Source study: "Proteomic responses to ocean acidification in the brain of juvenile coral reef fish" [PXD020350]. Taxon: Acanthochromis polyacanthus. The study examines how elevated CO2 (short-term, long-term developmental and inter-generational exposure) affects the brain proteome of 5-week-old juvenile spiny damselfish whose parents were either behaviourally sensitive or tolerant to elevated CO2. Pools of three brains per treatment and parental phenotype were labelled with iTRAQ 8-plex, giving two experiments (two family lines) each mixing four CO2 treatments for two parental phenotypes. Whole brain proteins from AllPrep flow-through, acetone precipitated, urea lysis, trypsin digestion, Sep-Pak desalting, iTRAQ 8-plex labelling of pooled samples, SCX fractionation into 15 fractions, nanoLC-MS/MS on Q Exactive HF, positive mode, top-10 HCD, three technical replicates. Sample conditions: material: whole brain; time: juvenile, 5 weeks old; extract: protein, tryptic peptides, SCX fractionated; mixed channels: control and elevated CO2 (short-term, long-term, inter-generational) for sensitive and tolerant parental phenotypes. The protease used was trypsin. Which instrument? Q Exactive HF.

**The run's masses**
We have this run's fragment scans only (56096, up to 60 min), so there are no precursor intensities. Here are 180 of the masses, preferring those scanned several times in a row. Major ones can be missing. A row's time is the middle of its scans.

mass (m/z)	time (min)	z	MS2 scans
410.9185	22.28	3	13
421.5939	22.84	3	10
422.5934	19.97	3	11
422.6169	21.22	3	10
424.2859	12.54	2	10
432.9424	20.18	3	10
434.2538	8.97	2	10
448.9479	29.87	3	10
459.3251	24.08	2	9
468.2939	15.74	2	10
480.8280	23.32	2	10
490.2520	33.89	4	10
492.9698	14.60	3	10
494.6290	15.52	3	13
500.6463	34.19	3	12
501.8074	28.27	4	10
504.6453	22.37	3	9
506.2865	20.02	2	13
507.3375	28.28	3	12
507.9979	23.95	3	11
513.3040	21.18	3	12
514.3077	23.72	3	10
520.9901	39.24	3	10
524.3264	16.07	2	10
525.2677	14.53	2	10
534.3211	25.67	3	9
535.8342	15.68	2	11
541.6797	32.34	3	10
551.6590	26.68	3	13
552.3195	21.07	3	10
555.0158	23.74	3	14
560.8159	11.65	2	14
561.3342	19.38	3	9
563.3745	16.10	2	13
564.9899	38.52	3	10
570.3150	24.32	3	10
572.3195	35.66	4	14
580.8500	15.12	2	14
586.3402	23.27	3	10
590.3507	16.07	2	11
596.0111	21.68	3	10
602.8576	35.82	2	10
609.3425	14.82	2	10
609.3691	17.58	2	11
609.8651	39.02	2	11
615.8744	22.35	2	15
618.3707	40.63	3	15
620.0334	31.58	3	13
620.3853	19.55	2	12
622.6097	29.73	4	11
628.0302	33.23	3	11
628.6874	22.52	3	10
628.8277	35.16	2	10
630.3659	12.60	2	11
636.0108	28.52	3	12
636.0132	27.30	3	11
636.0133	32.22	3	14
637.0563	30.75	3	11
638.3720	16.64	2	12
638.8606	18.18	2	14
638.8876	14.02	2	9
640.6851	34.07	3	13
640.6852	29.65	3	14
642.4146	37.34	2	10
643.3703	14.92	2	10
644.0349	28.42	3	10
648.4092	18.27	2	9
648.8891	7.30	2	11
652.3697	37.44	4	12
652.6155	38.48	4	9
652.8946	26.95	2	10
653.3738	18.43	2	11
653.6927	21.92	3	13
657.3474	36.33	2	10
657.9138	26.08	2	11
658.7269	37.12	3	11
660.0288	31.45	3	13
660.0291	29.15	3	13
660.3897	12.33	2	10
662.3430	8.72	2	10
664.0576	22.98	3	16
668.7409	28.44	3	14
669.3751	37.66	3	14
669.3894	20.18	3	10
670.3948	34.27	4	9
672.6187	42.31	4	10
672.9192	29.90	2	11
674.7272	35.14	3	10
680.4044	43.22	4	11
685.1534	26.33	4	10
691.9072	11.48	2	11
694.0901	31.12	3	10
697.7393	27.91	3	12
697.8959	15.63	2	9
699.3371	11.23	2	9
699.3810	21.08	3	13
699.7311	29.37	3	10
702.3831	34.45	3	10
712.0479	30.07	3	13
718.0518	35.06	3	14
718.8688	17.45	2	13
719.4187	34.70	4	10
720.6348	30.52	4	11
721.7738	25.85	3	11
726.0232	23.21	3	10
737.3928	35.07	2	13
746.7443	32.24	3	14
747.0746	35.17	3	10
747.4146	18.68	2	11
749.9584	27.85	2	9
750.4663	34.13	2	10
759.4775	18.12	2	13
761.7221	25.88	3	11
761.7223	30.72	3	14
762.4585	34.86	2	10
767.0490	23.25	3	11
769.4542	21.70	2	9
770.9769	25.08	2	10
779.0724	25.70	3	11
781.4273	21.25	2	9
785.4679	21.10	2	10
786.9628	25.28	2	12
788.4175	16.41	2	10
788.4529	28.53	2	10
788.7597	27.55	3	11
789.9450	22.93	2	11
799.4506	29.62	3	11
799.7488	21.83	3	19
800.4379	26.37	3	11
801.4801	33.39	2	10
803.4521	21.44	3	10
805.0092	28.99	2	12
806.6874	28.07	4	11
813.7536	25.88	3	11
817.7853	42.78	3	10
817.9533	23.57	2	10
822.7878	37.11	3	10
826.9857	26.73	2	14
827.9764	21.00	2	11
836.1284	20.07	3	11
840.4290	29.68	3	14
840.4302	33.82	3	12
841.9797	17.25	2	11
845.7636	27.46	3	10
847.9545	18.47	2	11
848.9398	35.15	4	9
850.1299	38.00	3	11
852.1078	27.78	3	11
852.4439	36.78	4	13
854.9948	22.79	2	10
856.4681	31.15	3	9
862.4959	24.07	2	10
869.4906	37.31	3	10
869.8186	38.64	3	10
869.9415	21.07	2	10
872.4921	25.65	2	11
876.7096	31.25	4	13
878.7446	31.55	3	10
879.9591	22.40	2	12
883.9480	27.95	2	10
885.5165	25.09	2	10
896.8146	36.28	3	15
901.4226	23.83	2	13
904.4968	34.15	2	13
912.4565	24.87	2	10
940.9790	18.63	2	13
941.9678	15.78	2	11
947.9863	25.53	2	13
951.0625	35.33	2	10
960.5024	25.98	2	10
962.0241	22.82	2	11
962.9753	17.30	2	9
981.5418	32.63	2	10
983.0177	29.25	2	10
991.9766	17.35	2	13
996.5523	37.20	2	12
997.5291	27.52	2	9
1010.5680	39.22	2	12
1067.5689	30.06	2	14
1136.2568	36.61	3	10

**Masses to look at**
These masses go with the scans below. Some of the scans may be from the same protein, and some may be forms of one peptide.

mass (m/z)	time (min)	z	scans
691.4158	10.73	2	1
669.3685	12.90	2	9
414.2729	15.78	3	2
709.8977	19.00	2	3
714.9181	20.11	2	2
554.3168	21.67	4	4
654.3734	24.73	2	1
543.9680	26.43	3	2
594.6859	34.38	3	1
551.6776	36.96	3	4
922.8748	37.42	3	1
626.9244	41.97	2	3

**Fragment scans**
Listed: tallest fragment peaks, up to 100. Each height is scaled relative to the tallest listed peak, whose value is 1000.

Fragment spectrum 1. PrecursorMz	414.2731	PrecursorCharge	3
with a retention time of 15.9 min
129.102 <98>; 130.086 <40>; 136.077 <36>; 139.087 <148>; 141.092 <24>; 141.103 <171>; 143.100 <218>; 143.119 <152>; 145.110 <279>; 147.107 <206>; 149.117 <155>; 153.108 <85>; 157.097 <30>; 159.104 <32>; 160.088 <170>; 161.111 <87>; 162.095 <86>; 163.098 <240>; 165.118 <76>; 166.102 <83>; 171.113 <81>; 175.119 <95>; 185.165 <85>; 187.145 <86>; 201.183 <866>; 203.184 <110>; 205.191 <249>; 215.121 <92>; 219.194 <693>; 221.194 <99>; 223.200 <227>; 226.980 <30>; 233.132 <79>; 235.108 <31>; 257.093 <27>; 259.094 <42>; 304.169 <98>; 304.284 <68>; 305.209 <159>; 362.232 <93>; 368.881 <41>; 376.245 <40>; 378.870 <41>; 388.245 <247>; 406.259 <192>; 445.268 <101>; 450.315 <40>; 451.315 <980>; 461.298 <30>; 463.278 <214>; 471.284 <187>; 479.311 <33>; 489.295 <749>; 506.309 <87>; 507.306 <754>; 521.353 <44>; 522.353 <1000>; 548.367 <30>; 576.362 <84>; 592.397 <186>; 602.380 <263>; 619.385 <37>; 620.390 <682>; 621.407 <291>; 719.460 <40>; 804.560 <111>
First choice: no confident match

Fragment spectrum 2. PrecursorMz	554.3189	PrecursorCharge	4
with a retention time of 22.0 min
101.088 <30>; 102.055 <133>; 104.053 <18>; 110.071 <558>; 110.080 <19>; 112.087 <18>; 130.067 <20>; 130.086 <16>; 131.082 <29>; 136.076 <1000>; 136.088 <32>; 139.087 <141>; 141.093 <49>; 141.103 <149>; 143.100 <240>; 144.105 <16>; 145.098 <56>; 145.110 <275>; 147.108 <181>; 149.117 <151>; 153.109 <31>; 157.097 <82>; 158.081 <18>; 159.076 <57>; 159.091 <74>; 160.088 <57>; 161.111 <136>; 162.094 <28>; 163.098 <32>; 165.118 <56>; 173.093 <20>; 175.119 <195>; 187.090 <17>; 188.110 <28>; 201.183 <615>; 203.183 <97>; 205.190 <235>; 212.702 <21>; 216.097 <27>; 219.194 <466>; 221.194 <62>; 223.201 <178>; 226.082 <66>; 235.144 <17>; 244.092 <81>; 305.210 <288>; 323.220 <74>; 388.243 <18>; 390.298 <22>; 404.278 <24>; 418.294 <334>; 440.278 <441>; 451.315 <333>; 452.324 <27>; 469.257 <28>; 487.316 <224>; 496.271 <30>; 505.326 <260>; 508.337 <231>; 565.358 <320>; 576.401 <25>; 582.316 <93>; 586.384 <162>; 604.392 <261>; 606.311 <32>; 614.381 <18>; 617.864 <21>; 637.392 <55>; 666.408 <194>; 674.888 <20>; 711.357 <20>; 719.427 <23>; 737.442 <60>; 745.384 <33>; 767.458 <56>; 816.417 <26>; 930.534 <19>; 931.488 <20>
First choice: unassigned

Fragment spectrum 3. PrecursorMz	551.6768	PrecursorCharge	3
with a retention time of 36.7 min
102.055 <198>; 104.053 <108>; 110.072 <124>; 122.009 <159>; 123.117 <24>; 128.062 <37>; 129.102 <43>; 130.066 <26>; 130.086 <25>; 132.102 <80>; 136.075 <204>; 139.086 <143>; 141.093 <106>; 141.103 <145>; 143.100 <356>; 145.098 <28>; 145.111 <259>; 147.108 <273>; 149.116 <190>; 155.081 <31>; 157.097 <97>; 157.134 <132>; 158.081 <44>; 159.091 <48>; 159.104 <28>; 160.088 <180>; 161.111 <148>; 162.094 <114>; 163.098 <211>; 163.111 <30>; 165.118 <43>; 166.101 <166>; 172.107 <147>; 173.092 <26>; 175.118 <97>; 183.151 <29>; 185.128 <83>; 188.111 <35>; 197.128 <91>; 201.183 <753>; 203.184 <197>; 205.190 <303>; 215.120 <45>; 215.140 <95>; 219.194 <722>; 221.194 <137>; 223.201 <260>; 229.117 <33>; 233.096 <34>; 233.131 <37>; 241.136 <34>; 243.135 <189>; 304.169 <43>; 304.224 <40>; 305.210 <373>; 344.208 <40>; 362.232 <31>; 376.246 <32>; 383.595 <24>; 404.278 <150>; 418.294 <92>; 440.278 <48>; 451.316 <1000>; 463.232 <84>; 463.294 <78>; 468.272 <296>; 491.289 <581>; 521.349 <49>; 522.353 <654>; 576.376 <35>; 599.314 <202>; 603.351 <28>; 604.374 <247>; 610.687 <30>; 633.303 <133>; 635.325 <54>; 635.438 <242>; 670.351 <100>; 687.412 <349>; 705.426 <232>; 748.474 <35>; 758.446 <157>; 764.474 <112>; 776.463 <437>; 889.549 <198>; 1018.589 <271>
First choice: [+304.2054]-WITALELAK[+304.2054] [99%]
Annotation: y1 = 451.316 | y2 = 522.353 | y3 = 635.438 | y4 = 764.474 | b1 = 491.289 | b2 = 604.374 | b3 = 705.426 | b4 = 776.463 | b5 = 889.549 | b6 = 1018.589 | b3-H2O = 687.412 | b4-H2O = 758.446 | a1 = 463.294 | a2 = 576.376 | immonium E = 102.055 | immonium W = 159.091 | tag ion = 305.210

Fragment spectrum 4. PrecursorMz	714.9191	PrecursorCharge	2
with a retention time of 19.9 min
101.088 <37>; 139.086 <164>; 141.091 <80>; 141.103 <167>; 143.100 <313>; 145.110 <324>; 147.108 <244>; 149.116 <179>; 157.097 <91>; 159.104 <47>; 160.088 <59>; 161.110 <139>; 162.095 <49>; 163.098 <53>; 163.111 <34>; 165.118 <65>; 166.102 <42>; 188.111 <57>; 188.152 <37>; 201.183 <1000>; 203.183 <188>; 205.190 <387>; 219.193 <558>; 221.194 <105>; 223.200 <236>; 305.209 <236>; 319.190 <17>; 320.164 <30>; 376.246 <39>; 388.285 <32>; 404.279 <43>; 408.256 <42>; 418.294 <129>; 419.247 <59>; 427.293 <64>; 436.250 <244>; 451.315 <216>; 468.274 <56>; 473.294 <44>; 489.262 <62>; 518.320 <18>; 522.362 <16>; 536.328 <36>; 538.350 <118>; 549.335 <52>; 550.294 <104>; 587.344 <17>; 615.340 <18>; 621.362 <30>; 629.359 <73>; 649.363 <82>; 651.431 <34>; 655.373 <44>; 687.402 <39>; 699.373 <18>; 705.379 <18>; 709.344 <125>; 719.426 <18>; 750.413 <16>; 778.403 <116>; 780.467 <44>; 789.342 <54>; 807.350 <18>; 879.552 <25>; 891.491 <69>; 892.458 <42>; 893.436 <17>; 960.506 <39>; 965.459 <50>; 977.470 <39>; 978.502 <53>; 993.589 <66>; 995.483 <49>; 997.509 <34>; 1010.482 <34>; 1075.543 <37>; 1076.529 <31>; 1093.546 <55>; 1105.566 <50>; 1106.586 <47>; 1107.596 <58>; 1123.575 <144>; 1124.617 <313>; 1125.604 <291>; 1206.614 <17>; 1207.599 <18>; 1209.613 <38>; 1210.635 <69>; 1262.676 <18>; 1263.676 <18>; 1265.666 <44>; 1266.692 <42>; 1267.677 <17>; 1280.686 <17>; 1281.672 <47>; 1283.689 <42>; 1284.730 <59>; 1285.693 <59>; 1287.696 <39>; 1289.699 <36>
First choice: [+304.2054]-MNVELSK[+304.2054] [90%]
Annotation: y1 = 451.315 | y2 = 538.350 | y3 = 651.431 | y4 = 780.467 | y5 = 879.552 | y6 = 993.589 | b1 = 436.250 | b2 = 550.294 | b3 = 649.363 | b4 = 778.403 | b5 = 891.491 | b6-H2O = 960.506 | a1 = 408.256 | a3 = 621.362 | a4 = 750.413 | tag ion = 305.209

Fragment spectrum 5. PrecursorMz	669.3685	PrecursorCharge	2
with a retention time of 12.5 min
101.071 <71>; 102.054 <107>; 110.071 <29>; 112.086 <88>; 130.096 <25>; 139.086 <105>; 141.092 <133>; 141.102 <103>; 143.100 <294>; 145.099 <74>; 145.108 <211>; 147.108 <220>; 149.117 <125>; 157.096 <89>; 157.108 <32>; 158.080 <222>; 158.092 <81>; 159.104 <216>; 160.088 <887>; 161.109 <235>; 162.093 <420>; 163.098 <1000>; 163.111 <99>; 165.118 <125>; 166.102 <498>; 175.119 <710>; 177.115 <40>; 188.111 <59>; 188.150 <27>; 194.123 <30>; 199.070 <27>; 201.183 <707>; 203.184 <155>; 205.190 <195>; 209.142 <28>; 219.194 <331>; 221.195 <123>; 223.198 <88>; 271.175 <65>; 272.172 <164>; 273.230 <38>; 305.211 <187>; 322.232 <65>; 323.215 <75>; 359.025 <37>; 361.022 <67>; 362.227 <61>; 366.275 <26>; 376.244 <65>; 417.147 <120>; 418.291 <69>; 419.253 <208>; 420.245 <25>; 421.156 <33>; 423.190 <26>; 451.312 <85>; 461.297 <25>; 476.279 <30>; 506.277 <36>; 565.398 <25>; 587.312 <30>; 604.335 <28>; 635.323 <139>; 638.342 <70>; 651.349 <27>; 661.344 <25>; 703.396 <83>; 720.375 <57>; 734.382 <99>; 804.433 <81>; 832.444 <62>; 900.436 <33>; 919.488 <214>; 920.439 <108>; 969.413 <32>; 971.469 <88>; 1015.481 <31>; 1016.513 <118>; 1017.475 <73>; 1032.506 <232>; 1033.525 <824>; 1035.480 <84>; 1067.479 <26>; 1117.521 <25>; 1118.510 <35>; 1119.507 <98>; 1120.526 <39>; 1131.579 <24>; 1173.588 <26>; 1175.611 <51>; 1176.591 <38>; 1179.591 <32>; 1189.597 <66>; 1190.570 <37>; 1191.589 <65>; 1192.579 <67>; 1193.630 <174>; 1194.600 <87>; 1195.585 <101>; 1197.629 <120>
First choice: [+304.2054]-NSEVQSTLR [99%]
Annotation: y1 = 175.119 | y4 = 476.279 | y5 = 604.335 | y6 = 703.396 | y7 = 832.444 | y8 = 919.488 | b1 = 419.253 | b2 = 506.277 | b3 = 635.323 | b4 = 734.382 | y1-H2O = 157.108 | y1-NH3 = 158.092 | y2-NH3 = 271.175 | y5-NH3 = 587.312 | b7-H2O = 1032.506 | immonium Q = 101.071 | immonium E = 102.054 | immonium R-NH3 = 112.086 | tag ion = 305.211

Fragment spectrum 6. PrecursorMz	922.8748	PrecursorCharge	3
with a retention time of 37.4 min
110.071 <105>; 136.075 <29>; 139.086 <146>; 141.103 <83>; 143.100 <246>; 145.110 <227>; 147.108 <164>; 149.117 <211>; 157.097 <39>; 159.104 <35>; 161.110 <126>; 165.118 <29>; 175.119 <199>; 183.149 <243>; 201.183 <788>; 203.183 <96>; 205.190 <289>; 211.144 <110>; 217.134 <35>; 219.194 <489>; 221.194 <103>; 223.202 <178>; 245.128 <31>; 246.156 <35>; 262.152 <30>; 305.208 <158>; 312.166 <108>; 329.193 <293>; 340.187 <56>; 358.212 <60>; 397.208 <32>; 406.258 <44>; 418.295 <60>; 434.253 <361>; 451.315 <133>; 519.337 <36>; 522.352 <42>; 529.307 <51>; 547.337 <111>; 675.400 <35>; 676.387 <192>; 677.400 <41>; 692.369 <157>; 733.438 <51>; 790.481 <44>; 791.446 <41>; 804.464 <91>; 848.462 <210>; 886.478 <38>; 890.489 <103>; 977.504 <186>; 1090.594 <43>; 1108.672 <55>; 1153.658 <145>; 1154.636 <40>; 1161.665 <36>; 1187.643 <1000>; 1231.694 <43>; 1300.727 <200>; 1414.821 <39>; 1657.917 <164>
First choice: unknown
Seems to contain ions of: [+304.2054]-ELEK[+304.2054]PFLLPIEGVYSIPGR/3 at m/z 922.54, with y1 = 175.119 | y3 = 329.193 | y5 = 529.307 | b2 = 547.337 | y6 = 692.369 | y7 = 791.446 | y8 = 848.462 | y9 = 977.504 | y10 = 1090.594 | y11 = 1187.643 | y12 = 1300.727

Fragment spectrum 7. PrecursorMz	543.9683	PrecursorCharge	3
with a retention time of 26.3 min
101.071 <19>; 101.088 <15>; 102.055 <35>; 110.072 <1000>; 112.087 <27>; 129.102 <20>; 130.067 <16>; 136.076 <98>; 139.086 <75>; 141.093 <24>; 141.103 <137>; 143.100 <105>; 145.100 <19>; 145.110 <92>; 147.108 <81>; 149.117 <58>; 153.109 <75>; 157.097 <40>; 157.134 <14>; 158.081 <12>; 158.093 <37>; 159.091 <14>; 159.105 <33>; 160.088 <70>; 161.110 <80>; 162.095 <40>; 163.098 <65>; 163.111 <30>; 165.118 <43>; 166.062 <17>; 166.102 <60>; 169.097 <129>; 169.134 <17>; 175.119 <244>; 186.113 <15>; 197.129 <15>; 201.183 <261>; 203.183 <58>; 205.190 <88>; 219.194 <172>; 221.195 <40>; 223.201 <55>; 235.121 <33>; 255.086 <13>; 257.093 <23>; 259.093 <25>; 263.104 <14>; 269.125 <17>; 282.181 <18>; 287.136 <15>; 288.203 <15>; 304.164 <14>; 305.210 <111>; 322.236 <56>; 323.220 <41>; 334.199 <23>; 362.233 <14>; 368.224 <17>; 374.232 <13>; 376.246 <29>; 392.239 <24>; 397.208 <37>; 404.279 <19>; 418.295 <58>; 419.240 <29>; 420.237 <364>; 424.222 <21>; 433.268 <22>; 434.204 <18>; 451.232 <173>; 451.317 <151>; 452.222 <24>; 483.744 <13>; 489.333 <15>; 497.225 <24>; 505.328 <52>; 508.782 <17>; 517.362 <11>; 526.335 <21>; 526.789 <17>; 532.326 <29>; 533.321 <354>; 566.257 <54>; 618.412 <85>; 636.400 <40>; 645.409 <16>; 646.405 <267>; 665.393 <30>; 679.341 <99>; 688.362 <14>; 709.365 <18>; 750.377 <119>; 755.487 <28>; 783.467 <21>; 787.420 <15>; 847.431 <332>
First choice: [+304.2054]-DLLHPAIDFER [99%]
Annotation: y1 = 175.119 | y2 = 304.164 | y3 = 451.232 | y4 = 566.257 | y5 = 679.341 | y6 = 750.377 | y7 = 847.431 | y7++ = 424.222 | b1 = 420.237 | b2 = 533.321 | b3 = 646.405 | b4 = 783.467 | b4++ = 392.239 | y1-NH3 = 158.093 | y2-NH3 = 287.136 | y3-NH3 = 434.204 | y8-H2O++ = 483.744 | a2 = 505.328 | a3 = 618.412 | int. PA-CO = 141.103 | int. PA = 169.097 | int. HP = 235.121 | int. DF = 263.104 | int. PAI = 282.181 | int. PAID = 397.208 | int. LHPA = 419.240 | immonium E = 102.055 | immonium H = 110.072 | immonium R-NH3 = 112.087 | tag ion = 305.210

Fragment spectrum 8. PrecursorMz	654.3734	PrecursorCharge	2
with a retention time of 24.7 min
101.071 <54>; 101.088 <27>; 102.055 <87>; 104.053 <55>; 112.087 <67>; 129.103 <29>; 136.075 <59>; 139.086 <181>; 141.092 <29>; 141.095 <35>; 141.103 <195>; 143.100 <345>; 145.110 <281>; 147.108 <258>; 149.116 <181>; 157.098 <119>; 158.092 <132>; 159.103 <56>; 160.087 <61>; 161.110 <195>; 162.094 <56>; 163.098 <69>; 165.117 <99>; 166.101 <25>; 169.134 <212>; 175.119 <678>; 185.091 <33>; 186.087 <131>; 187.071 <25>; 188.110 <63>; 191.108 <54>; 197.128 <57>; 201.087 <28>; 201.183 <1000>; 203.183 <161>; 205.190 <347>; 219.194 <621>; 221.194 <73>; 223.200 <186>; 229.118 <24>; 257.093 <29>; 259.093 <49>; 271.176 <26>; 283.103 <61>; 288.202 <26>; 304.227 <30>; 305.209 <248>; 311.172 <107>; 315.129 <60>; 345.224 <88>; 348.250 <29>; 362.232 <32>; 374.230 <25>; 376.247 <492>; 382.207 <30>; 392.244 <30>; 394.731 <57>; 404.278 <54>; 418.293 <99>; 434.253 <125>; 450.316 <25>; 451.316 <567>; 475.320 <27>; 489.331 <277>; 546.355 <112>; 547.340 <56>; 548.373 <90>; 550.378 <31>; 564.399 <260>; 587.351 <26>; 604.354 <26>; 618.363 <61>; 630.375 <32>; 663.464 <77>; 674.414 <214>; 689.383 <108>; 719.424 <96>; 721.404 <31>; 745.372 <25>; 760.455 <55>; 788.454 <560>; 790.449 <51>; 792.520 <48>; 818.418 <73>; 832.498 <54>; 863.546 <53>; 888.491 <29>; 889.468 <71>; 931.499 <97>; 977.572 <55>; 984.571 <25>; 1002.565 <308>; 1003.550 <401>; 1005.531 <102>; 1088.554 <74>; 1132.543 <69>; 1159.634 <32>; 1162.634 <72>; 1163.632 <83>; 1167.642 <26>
First choice: [+304.2054]-SLSELEGIR [90%]
Annotation: y1 = 175.119 | y2 = 288.202 | y3 = 345.224 | y5 = 587.351 | b1 = 392.244 | b4 = 721.404 | y1-NH3 = 158.092 | y2-NH3 = 271.176 | immonium E = 102.055 | immonium R-NH3 = 112.087
Probably co-isolated: [+304.2054]-ALGQNPVNAEVLK[+304.2054]/3 at m/z 654.39, with y1 = 451.316 | b2 = 489.331 | b3 = 546.355 | y2 = 564.399 | b4 = 674.414 | b5 = 788.454 | y5 = 863.546 | b7 = 984.571

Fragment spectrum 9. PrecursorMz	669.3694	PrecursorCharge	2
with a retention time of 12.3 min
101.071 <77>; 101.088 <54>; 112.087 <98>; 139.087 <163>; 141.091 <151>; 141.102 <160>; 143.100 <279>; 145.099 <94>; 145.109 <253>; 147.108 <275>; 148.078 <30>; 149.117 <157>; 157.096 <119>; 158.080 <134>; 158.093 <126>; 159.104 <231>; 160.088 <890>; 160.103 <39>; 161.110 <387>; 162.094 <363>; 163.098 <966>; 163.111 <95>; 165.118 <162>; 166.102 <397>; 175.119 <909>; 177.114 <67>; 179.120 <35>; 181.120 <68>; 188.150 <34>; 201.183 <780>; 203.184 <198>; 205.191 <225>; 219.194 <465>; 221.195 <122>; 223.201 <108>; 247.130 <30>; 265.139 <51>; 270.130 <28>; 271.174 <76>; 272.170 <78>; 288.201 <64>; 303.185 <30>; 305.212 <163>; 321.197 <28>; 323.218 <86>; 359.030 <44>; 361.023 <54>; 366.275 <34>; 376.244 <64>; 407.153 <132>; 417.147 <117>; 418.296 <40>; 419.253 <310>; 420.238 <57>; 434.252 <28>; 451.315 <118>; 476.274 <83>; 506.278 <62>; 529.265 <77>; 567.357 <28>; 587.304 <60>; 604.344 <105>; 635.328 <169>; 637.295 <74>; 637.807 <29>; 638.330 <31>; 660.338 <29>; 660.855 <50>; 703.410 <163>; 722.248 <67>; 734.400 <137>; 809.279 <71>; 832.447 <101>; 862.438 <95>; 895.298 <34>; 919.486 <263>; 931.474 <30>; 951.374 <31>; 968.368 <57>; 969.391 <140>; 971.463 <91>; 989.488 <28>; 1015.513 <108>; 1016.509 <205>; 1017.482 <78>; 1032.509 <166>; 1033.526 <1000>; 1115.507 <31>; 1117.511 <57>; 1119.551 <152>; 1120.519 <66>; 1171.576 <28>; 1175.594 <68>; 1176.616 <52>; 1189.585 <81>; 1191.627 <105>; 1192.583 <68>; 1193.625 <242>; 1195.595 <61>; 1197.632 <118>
Same precursor as scan 5 and at about the same time. Recurring here: scan 5's b2, b3, y1, y4, y5, y6, y7 and y8.
First choice: [+304.2054]-NSEVQSTLR [99%]
Annotation: y1 = 175.119 | y2 = 288.201 | y4 = 476.274 | y5 = 604.344 | y6 = 703.410 | y7 = 832.447 | y8 = 919.486 | b1 = 419.253 | b2 = 506.278 | b3 = 635.328 | b4 = 734.400 | y1-NH3 = 158.093 | y2-NH3 = 271.174 | y5-NH3 = 587.304 | b6-H2O = 931.474 | b7-H2O = 1032.509 | b7-NH3 = 1033.526 | precursor-NH3++ = 660.855 | immonium Q = 101.071 | immonium R-NH3 = 112.087 | tag ion = 305.212

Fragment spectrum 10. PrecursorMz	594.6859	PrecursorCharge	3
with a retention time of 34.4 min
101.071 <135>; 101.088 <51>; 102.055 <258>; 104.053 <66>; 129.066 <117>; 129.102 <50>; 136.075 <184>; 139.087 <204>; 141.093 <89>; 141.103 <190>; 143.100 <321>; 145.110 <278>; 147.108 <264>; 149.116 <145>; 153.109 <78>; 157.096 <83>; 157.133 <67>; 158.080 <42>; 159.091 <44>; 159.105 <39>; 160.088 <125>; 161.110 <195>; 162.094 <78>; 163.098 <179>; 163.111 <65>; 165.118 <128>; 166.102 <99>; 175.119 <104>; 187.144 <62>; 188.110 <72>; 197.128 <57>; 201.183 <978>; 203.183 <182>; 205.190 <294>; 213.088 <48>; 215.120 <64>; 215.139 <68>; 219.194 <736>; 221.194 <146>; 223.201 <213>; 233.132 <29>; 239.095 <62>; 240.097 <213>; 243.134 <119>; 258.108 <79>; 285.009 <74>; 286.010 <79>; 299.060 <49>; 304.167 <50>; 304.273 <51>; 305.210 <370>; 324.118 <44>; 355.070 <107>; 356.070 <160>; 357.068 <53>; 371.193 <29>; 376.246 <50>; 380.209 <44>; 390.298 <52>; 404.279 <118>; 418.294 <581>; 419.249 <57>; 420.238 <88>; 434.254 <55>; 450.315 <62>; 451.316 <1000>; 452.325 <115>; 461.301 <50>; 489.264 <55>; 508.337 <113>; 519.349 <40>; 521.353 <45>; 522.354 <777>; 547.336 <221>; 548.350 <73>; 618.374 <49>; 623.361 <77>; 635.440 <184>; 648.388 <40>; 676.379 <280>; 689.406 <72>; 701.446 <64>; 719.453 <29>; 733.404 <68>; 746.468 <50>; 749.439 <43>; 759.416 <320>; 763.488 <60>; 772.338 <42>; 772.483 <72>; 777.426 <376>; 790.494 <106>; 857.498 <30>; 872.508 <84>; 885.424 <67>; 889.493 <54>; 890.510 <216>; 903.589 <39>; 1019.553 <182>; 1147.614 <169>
First choice: [+304.2054]-LEETLEQLAK[+304.2054] [65%]; [+304.2054]-LEETIEQLAK[+304.2054] [35%]
Annotation for the first candidate: y1 = 451.316 | y2 = 522.354 | y3 = 635.440 | y4 = 763.488 | b1 = 418.294 | b2 = 547.336 | b3 = 676.379 | b4 = 777.426 | b5 = 890.510 | b6 = 1019.553 | b7 = 1147.614 | y4-NH3 = 746.468 | b4-H2O = 759.416 | a1 = 390.298 | a3 = 648.388 | int. LEQ = 371.193 | immonium Q = 101.071 | immonium E = 102.055 | tag ion = 305.210

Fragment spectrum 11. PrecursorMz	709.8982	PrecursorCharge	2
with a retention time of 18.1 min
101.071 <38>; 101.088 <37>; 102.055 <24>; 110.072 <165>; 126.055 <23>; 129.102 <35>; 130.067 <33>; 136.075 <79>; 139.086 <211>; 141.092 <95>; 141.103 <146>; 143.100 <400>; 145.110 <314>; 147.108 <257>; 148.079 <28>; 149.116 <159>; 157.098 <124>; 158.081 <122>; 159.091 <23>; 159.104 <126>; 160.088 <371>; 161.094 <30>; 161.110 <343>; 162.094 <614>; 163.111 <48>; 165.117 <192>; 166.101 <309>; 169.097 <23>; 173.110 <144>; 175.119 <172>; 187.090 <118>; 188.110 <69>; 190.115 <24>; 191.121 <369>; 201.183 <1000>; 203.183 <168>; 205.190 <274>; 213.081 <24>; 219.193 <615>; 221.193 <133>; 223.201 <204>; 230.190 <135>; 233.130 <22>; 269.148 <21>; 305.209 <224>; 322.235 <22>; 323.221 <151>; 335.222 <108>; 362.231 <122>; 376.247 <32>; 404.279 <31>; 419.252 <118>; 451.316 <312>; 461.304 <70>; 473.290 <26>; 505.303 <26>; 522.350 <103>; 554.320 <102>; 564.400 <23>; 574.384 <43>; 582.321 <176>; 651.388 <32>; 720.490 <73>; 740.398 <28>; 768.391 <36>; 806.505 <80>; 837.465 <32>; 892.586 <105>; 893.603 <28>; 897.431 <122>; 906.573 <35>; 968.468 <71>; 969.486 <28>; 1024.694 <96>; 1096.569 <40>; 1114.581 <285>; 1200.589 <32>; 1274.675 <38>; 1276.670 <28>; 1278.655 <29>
First choice: [+304.2054]-GGYWEAK[+304.2054] [90%]
Annotation: y1 = 451.316 | y2 = 522.350 | y3 = 651.388 | y4 = 837.465 | b1 = 362.231 | b2 = 419.252 | b4 = 768.391 | b5 = 897.431 | b6 = 968.468 | a3 = 554.320 | a4 = 740.398 | immonium E = 102.055 | immonium Y = 136.075 | immonium W = 159.091 | tag ion = 305.209

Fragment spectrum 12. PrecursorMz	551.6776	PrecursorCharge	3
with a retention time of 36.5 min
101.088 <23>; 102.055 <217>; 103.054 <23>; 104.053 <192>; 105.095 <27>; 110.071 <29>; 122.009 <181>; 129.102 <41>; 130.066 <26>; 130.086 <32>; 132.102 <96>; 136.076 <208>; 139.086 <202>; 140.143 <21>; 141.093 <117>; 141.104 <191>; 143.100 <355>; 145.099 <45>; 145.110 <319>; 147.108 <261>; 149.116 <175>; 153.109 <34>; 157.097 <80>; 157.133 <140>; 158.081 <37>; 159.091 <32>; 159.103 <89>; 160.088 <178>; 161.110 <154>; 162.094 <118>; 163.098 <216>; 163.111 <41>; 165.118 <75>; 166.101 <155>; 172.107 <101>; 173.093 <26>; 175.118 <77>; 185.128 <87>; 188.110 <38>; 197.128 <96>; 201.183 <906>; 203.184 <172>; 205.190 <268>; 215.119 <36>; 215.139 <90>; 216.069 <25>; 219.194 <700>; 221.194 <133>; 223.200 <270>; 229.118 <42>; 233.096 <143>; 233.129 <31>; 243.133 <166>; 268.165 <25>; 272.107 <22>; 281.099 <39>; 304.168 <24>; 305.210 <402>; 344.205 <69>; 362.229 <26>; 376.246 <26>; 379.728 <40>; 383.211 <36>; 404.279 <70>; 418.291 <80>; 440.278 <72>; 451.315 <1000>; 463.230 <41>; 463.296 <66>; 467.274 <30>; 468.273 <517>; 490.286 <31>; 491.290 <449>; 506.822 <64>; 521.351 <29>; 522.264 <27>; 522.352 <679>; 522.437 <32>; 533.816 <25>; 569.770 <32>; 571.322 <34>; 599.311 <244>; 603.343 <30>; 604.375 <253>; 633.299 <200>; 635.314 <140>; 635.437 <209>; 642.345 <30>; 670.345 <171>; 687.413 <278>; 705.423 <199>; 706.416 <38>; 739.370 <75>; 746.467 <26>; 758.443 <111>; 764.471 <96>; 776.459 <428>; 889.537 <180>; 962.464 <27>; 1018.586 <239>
The same precursor as scan 3 and at about the same time. The peaks in common include scan 3's b3, b4, b5, b6, y1, y2, y3 and y4.
First choice: [+304.2054]-WITALELAK[+304.2054] [99%]
Annotation: y1 = 451.315 | y2 = 522.352 | y3 = 635.437 | y4 = 764.471 | b1 = 491.290 | b2 = 604.375 | b3 = 705.423 | b4 = 776.459 | b5 = 889.537 | b6 = 1018.586 | y4-H2O = 746.467 | b3-H2O = 687.413 | b4-H2O = 758.443 | a1 = 463.296 | immonium E = 102.055 | immonium W = 159.091 | tag ion = 305.210

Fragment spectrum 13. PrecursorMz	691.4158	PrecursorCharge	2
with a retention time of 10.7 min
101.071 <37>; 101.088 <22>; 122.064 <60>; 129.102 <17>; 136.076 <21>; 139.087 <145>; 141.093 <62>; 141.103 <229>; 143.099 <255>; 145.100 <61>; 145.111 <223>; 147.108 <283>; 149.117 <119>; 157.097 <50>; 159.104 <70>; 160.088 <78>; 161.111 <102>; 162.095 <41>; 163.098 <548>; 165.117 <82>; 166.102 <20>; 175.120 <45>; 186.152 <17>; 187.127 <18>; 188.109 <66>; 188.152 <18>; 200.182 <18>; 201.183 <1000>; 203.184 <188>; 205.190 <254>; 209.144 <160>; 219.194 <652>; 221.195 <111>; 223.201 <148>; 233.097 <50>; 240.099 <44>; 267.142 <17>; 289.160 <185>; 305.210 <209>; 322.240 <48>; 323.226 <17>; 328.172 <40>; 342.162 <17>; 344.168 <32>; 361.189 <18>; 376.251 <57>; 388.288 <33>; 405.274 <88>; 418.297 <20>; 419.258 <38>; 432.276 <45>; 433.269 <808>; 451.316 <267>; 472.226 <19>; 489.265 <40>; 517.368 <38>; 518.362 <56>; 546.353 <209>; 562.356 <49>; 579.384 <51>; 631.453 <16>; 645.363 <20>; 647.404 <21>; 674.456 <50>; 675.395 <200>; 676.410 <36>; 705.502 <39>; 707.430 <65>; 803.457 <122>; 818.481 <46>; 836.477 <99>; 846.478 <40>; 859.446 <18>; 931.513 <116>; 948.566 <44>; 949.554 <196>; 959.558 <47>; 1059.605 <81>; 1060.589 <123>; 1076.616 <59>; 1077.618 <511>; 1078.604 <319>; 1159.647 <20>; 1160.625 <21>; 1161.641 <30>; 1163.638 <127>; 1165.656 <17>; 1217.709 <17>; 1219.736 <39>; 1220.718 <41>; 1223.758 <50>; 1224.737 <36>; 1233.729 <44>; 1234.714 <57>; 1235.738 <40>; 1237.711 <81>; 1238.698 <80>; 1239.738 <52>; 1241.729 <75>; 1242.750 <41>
First choice: [+304.2054]-AAVEQQK[+304.2054] [90%]
Annotation: y1 = 451.316 | y2 = 579.384 | y3 = 707.430 | y4 = 836.477 | b1 = 376.251 | b3 = 546.353 | b4 = 675.395 | b5 = 803.457 | b6 = 931.513 | y2-NH3 = 562.356 | a3 = 518.362 | a4 = 647.404 | immonium Q = 101.071 | tag ion = 305.210

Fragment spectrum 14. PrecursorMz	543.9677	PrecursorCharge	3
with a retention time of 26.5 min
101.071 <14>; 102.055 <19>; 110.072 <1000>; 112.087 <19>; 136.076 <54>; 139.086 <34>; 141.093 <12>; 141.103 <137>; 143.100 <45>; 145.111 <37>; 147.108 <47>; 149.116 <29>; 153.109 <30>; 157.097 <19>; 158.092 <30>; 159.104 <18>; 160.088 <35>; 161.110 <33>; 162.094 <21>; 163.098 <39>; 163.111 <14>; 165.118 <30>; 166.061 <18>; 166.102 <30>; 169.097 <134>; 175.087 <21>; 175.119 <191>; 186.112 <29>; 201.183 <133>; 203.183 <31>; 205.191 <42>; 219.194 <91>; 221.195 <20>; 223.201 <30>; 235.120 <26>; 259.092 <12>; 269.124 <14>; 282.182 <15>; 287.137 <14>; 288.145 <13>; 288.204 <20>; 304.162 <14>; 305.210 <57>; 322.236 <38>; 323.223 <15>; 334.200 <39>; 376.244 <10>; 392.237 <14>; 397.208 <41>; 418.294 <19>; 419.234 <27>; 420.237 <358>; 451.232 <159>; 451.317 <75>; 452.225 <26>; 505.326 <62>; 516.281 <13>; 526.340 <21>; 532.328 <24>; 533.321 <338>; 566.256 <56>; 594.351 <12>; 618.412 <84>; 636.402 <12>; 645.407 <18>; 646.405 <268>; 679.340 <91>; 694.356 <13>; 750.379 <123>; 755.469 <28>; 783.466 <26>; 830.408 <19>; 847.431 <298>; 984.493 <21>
Same precursor as scan 7 and at about the same time. Shared peaks include that scan's b4++, y1, y2, y3, y4, y5, y6 and y7.
First choice: [+304.2054]-DLLHPAIDFER [99%]
Annotation: y1 = 175.119 | y2 = 304.162 | y3 = 451.232 | y4 = 566.256 | y5 = 679.340 | y6 = 750.379 | y7 = 847.431 | y8 = 984.493 | b1 = 420.237 | b2 = 533.321 | b3 = 646.405 | b4 = 783.466 | b4++ = 392.237 | y1-NH3 = 158.092 | y2-NH3 = 287.137 | y7-NH3 = 830.408 | a2 = 505.326 | a3 = 618.412 | a4 = 755.469 | int. PA-CO = 141.103 | int. PA = 169.097 | int. HP = 235.120 | int. PAI = 282.182 | int. PAID = 397.208 | immonium E = 102.055 | immonium H = 110.072 | immonium R-NH3 = 112.087

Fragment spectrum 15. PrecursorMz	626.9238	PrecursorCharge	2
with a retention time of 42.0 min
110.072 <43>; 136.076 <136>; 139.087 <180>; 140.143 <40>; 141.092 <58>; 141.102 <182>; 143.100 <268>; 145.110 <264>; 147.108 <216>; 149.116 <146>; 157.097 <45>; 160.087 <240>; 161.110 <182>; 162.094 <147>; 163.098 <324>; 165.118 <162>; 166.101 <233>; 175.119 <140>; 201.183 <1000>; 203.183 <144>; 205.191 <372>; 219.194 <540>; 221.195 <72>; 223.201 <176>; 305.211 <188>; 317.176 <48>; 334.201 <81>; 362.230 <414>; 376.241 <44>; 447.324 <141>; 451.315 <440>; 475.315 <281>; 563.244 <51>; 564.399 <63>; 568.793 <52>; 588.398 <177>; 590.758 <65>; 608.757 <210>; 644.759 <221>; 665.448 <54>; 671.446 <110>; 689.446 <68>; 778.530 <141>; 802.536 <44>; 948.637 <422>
First choice: unassigned

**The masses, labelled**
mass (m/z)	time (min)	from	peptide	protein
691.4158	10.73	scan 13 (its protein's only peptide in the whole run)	[+304.2054]-AAVEQQK[+304.2054]	Meiosis-specific nuclear structural protein 1 (A0A3Q1HVS4) (rests on one peptide)
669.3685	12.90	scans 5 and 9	[+304.2054]-NSEVQSTLR	Oxysterol-binding protein (A0A3Q1GJD2)
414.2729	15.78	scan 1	unknown	-
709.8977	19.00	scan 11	[+304.2054]-GGYWEAK[+304.2054]	Oxysterol-binding protein (A0A3Q1GJD2)
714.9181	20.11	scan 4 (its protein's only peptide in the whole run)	[+304.2054]-MNVELSK[+304.2054]	RNA-binding protein 14 (A0A3Q1F1T2) (rests on one peptide)
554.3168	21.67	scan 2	unknown	-
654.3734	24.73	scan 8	[+304.2054]-SLSELEGIR	Oxysterol-binding protein (A0A3Q1GJD2)
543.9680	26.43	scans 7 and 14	[+304.2054]-DLLHPAIDFER	40S ribosomal protein S27 (A0A3Q1FCK4)
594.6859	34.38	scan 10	[+304.2054]-LEETLEQLAK[+304.2054] (I or L uncertain)	Oxysterol-binding protein (A0A3Q1GJD2)
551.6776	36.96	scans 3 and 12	[+304.2054]-WITALELAK[+304.2054]	Oxysterol-binding protein (A0A3Q1GJD2)
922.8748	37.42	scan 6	unknown	-
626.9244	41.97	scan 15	unknown	-

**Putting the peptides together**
- Scans 3, 5, 8, 9, 10, 11 and 12: 5 peptides of Oxysterol-binding protein (A0A3Q1GJD2). These scans cover residues 96-104, 136-144, 170-178, 236-245 and 744-750 of its 762 residues.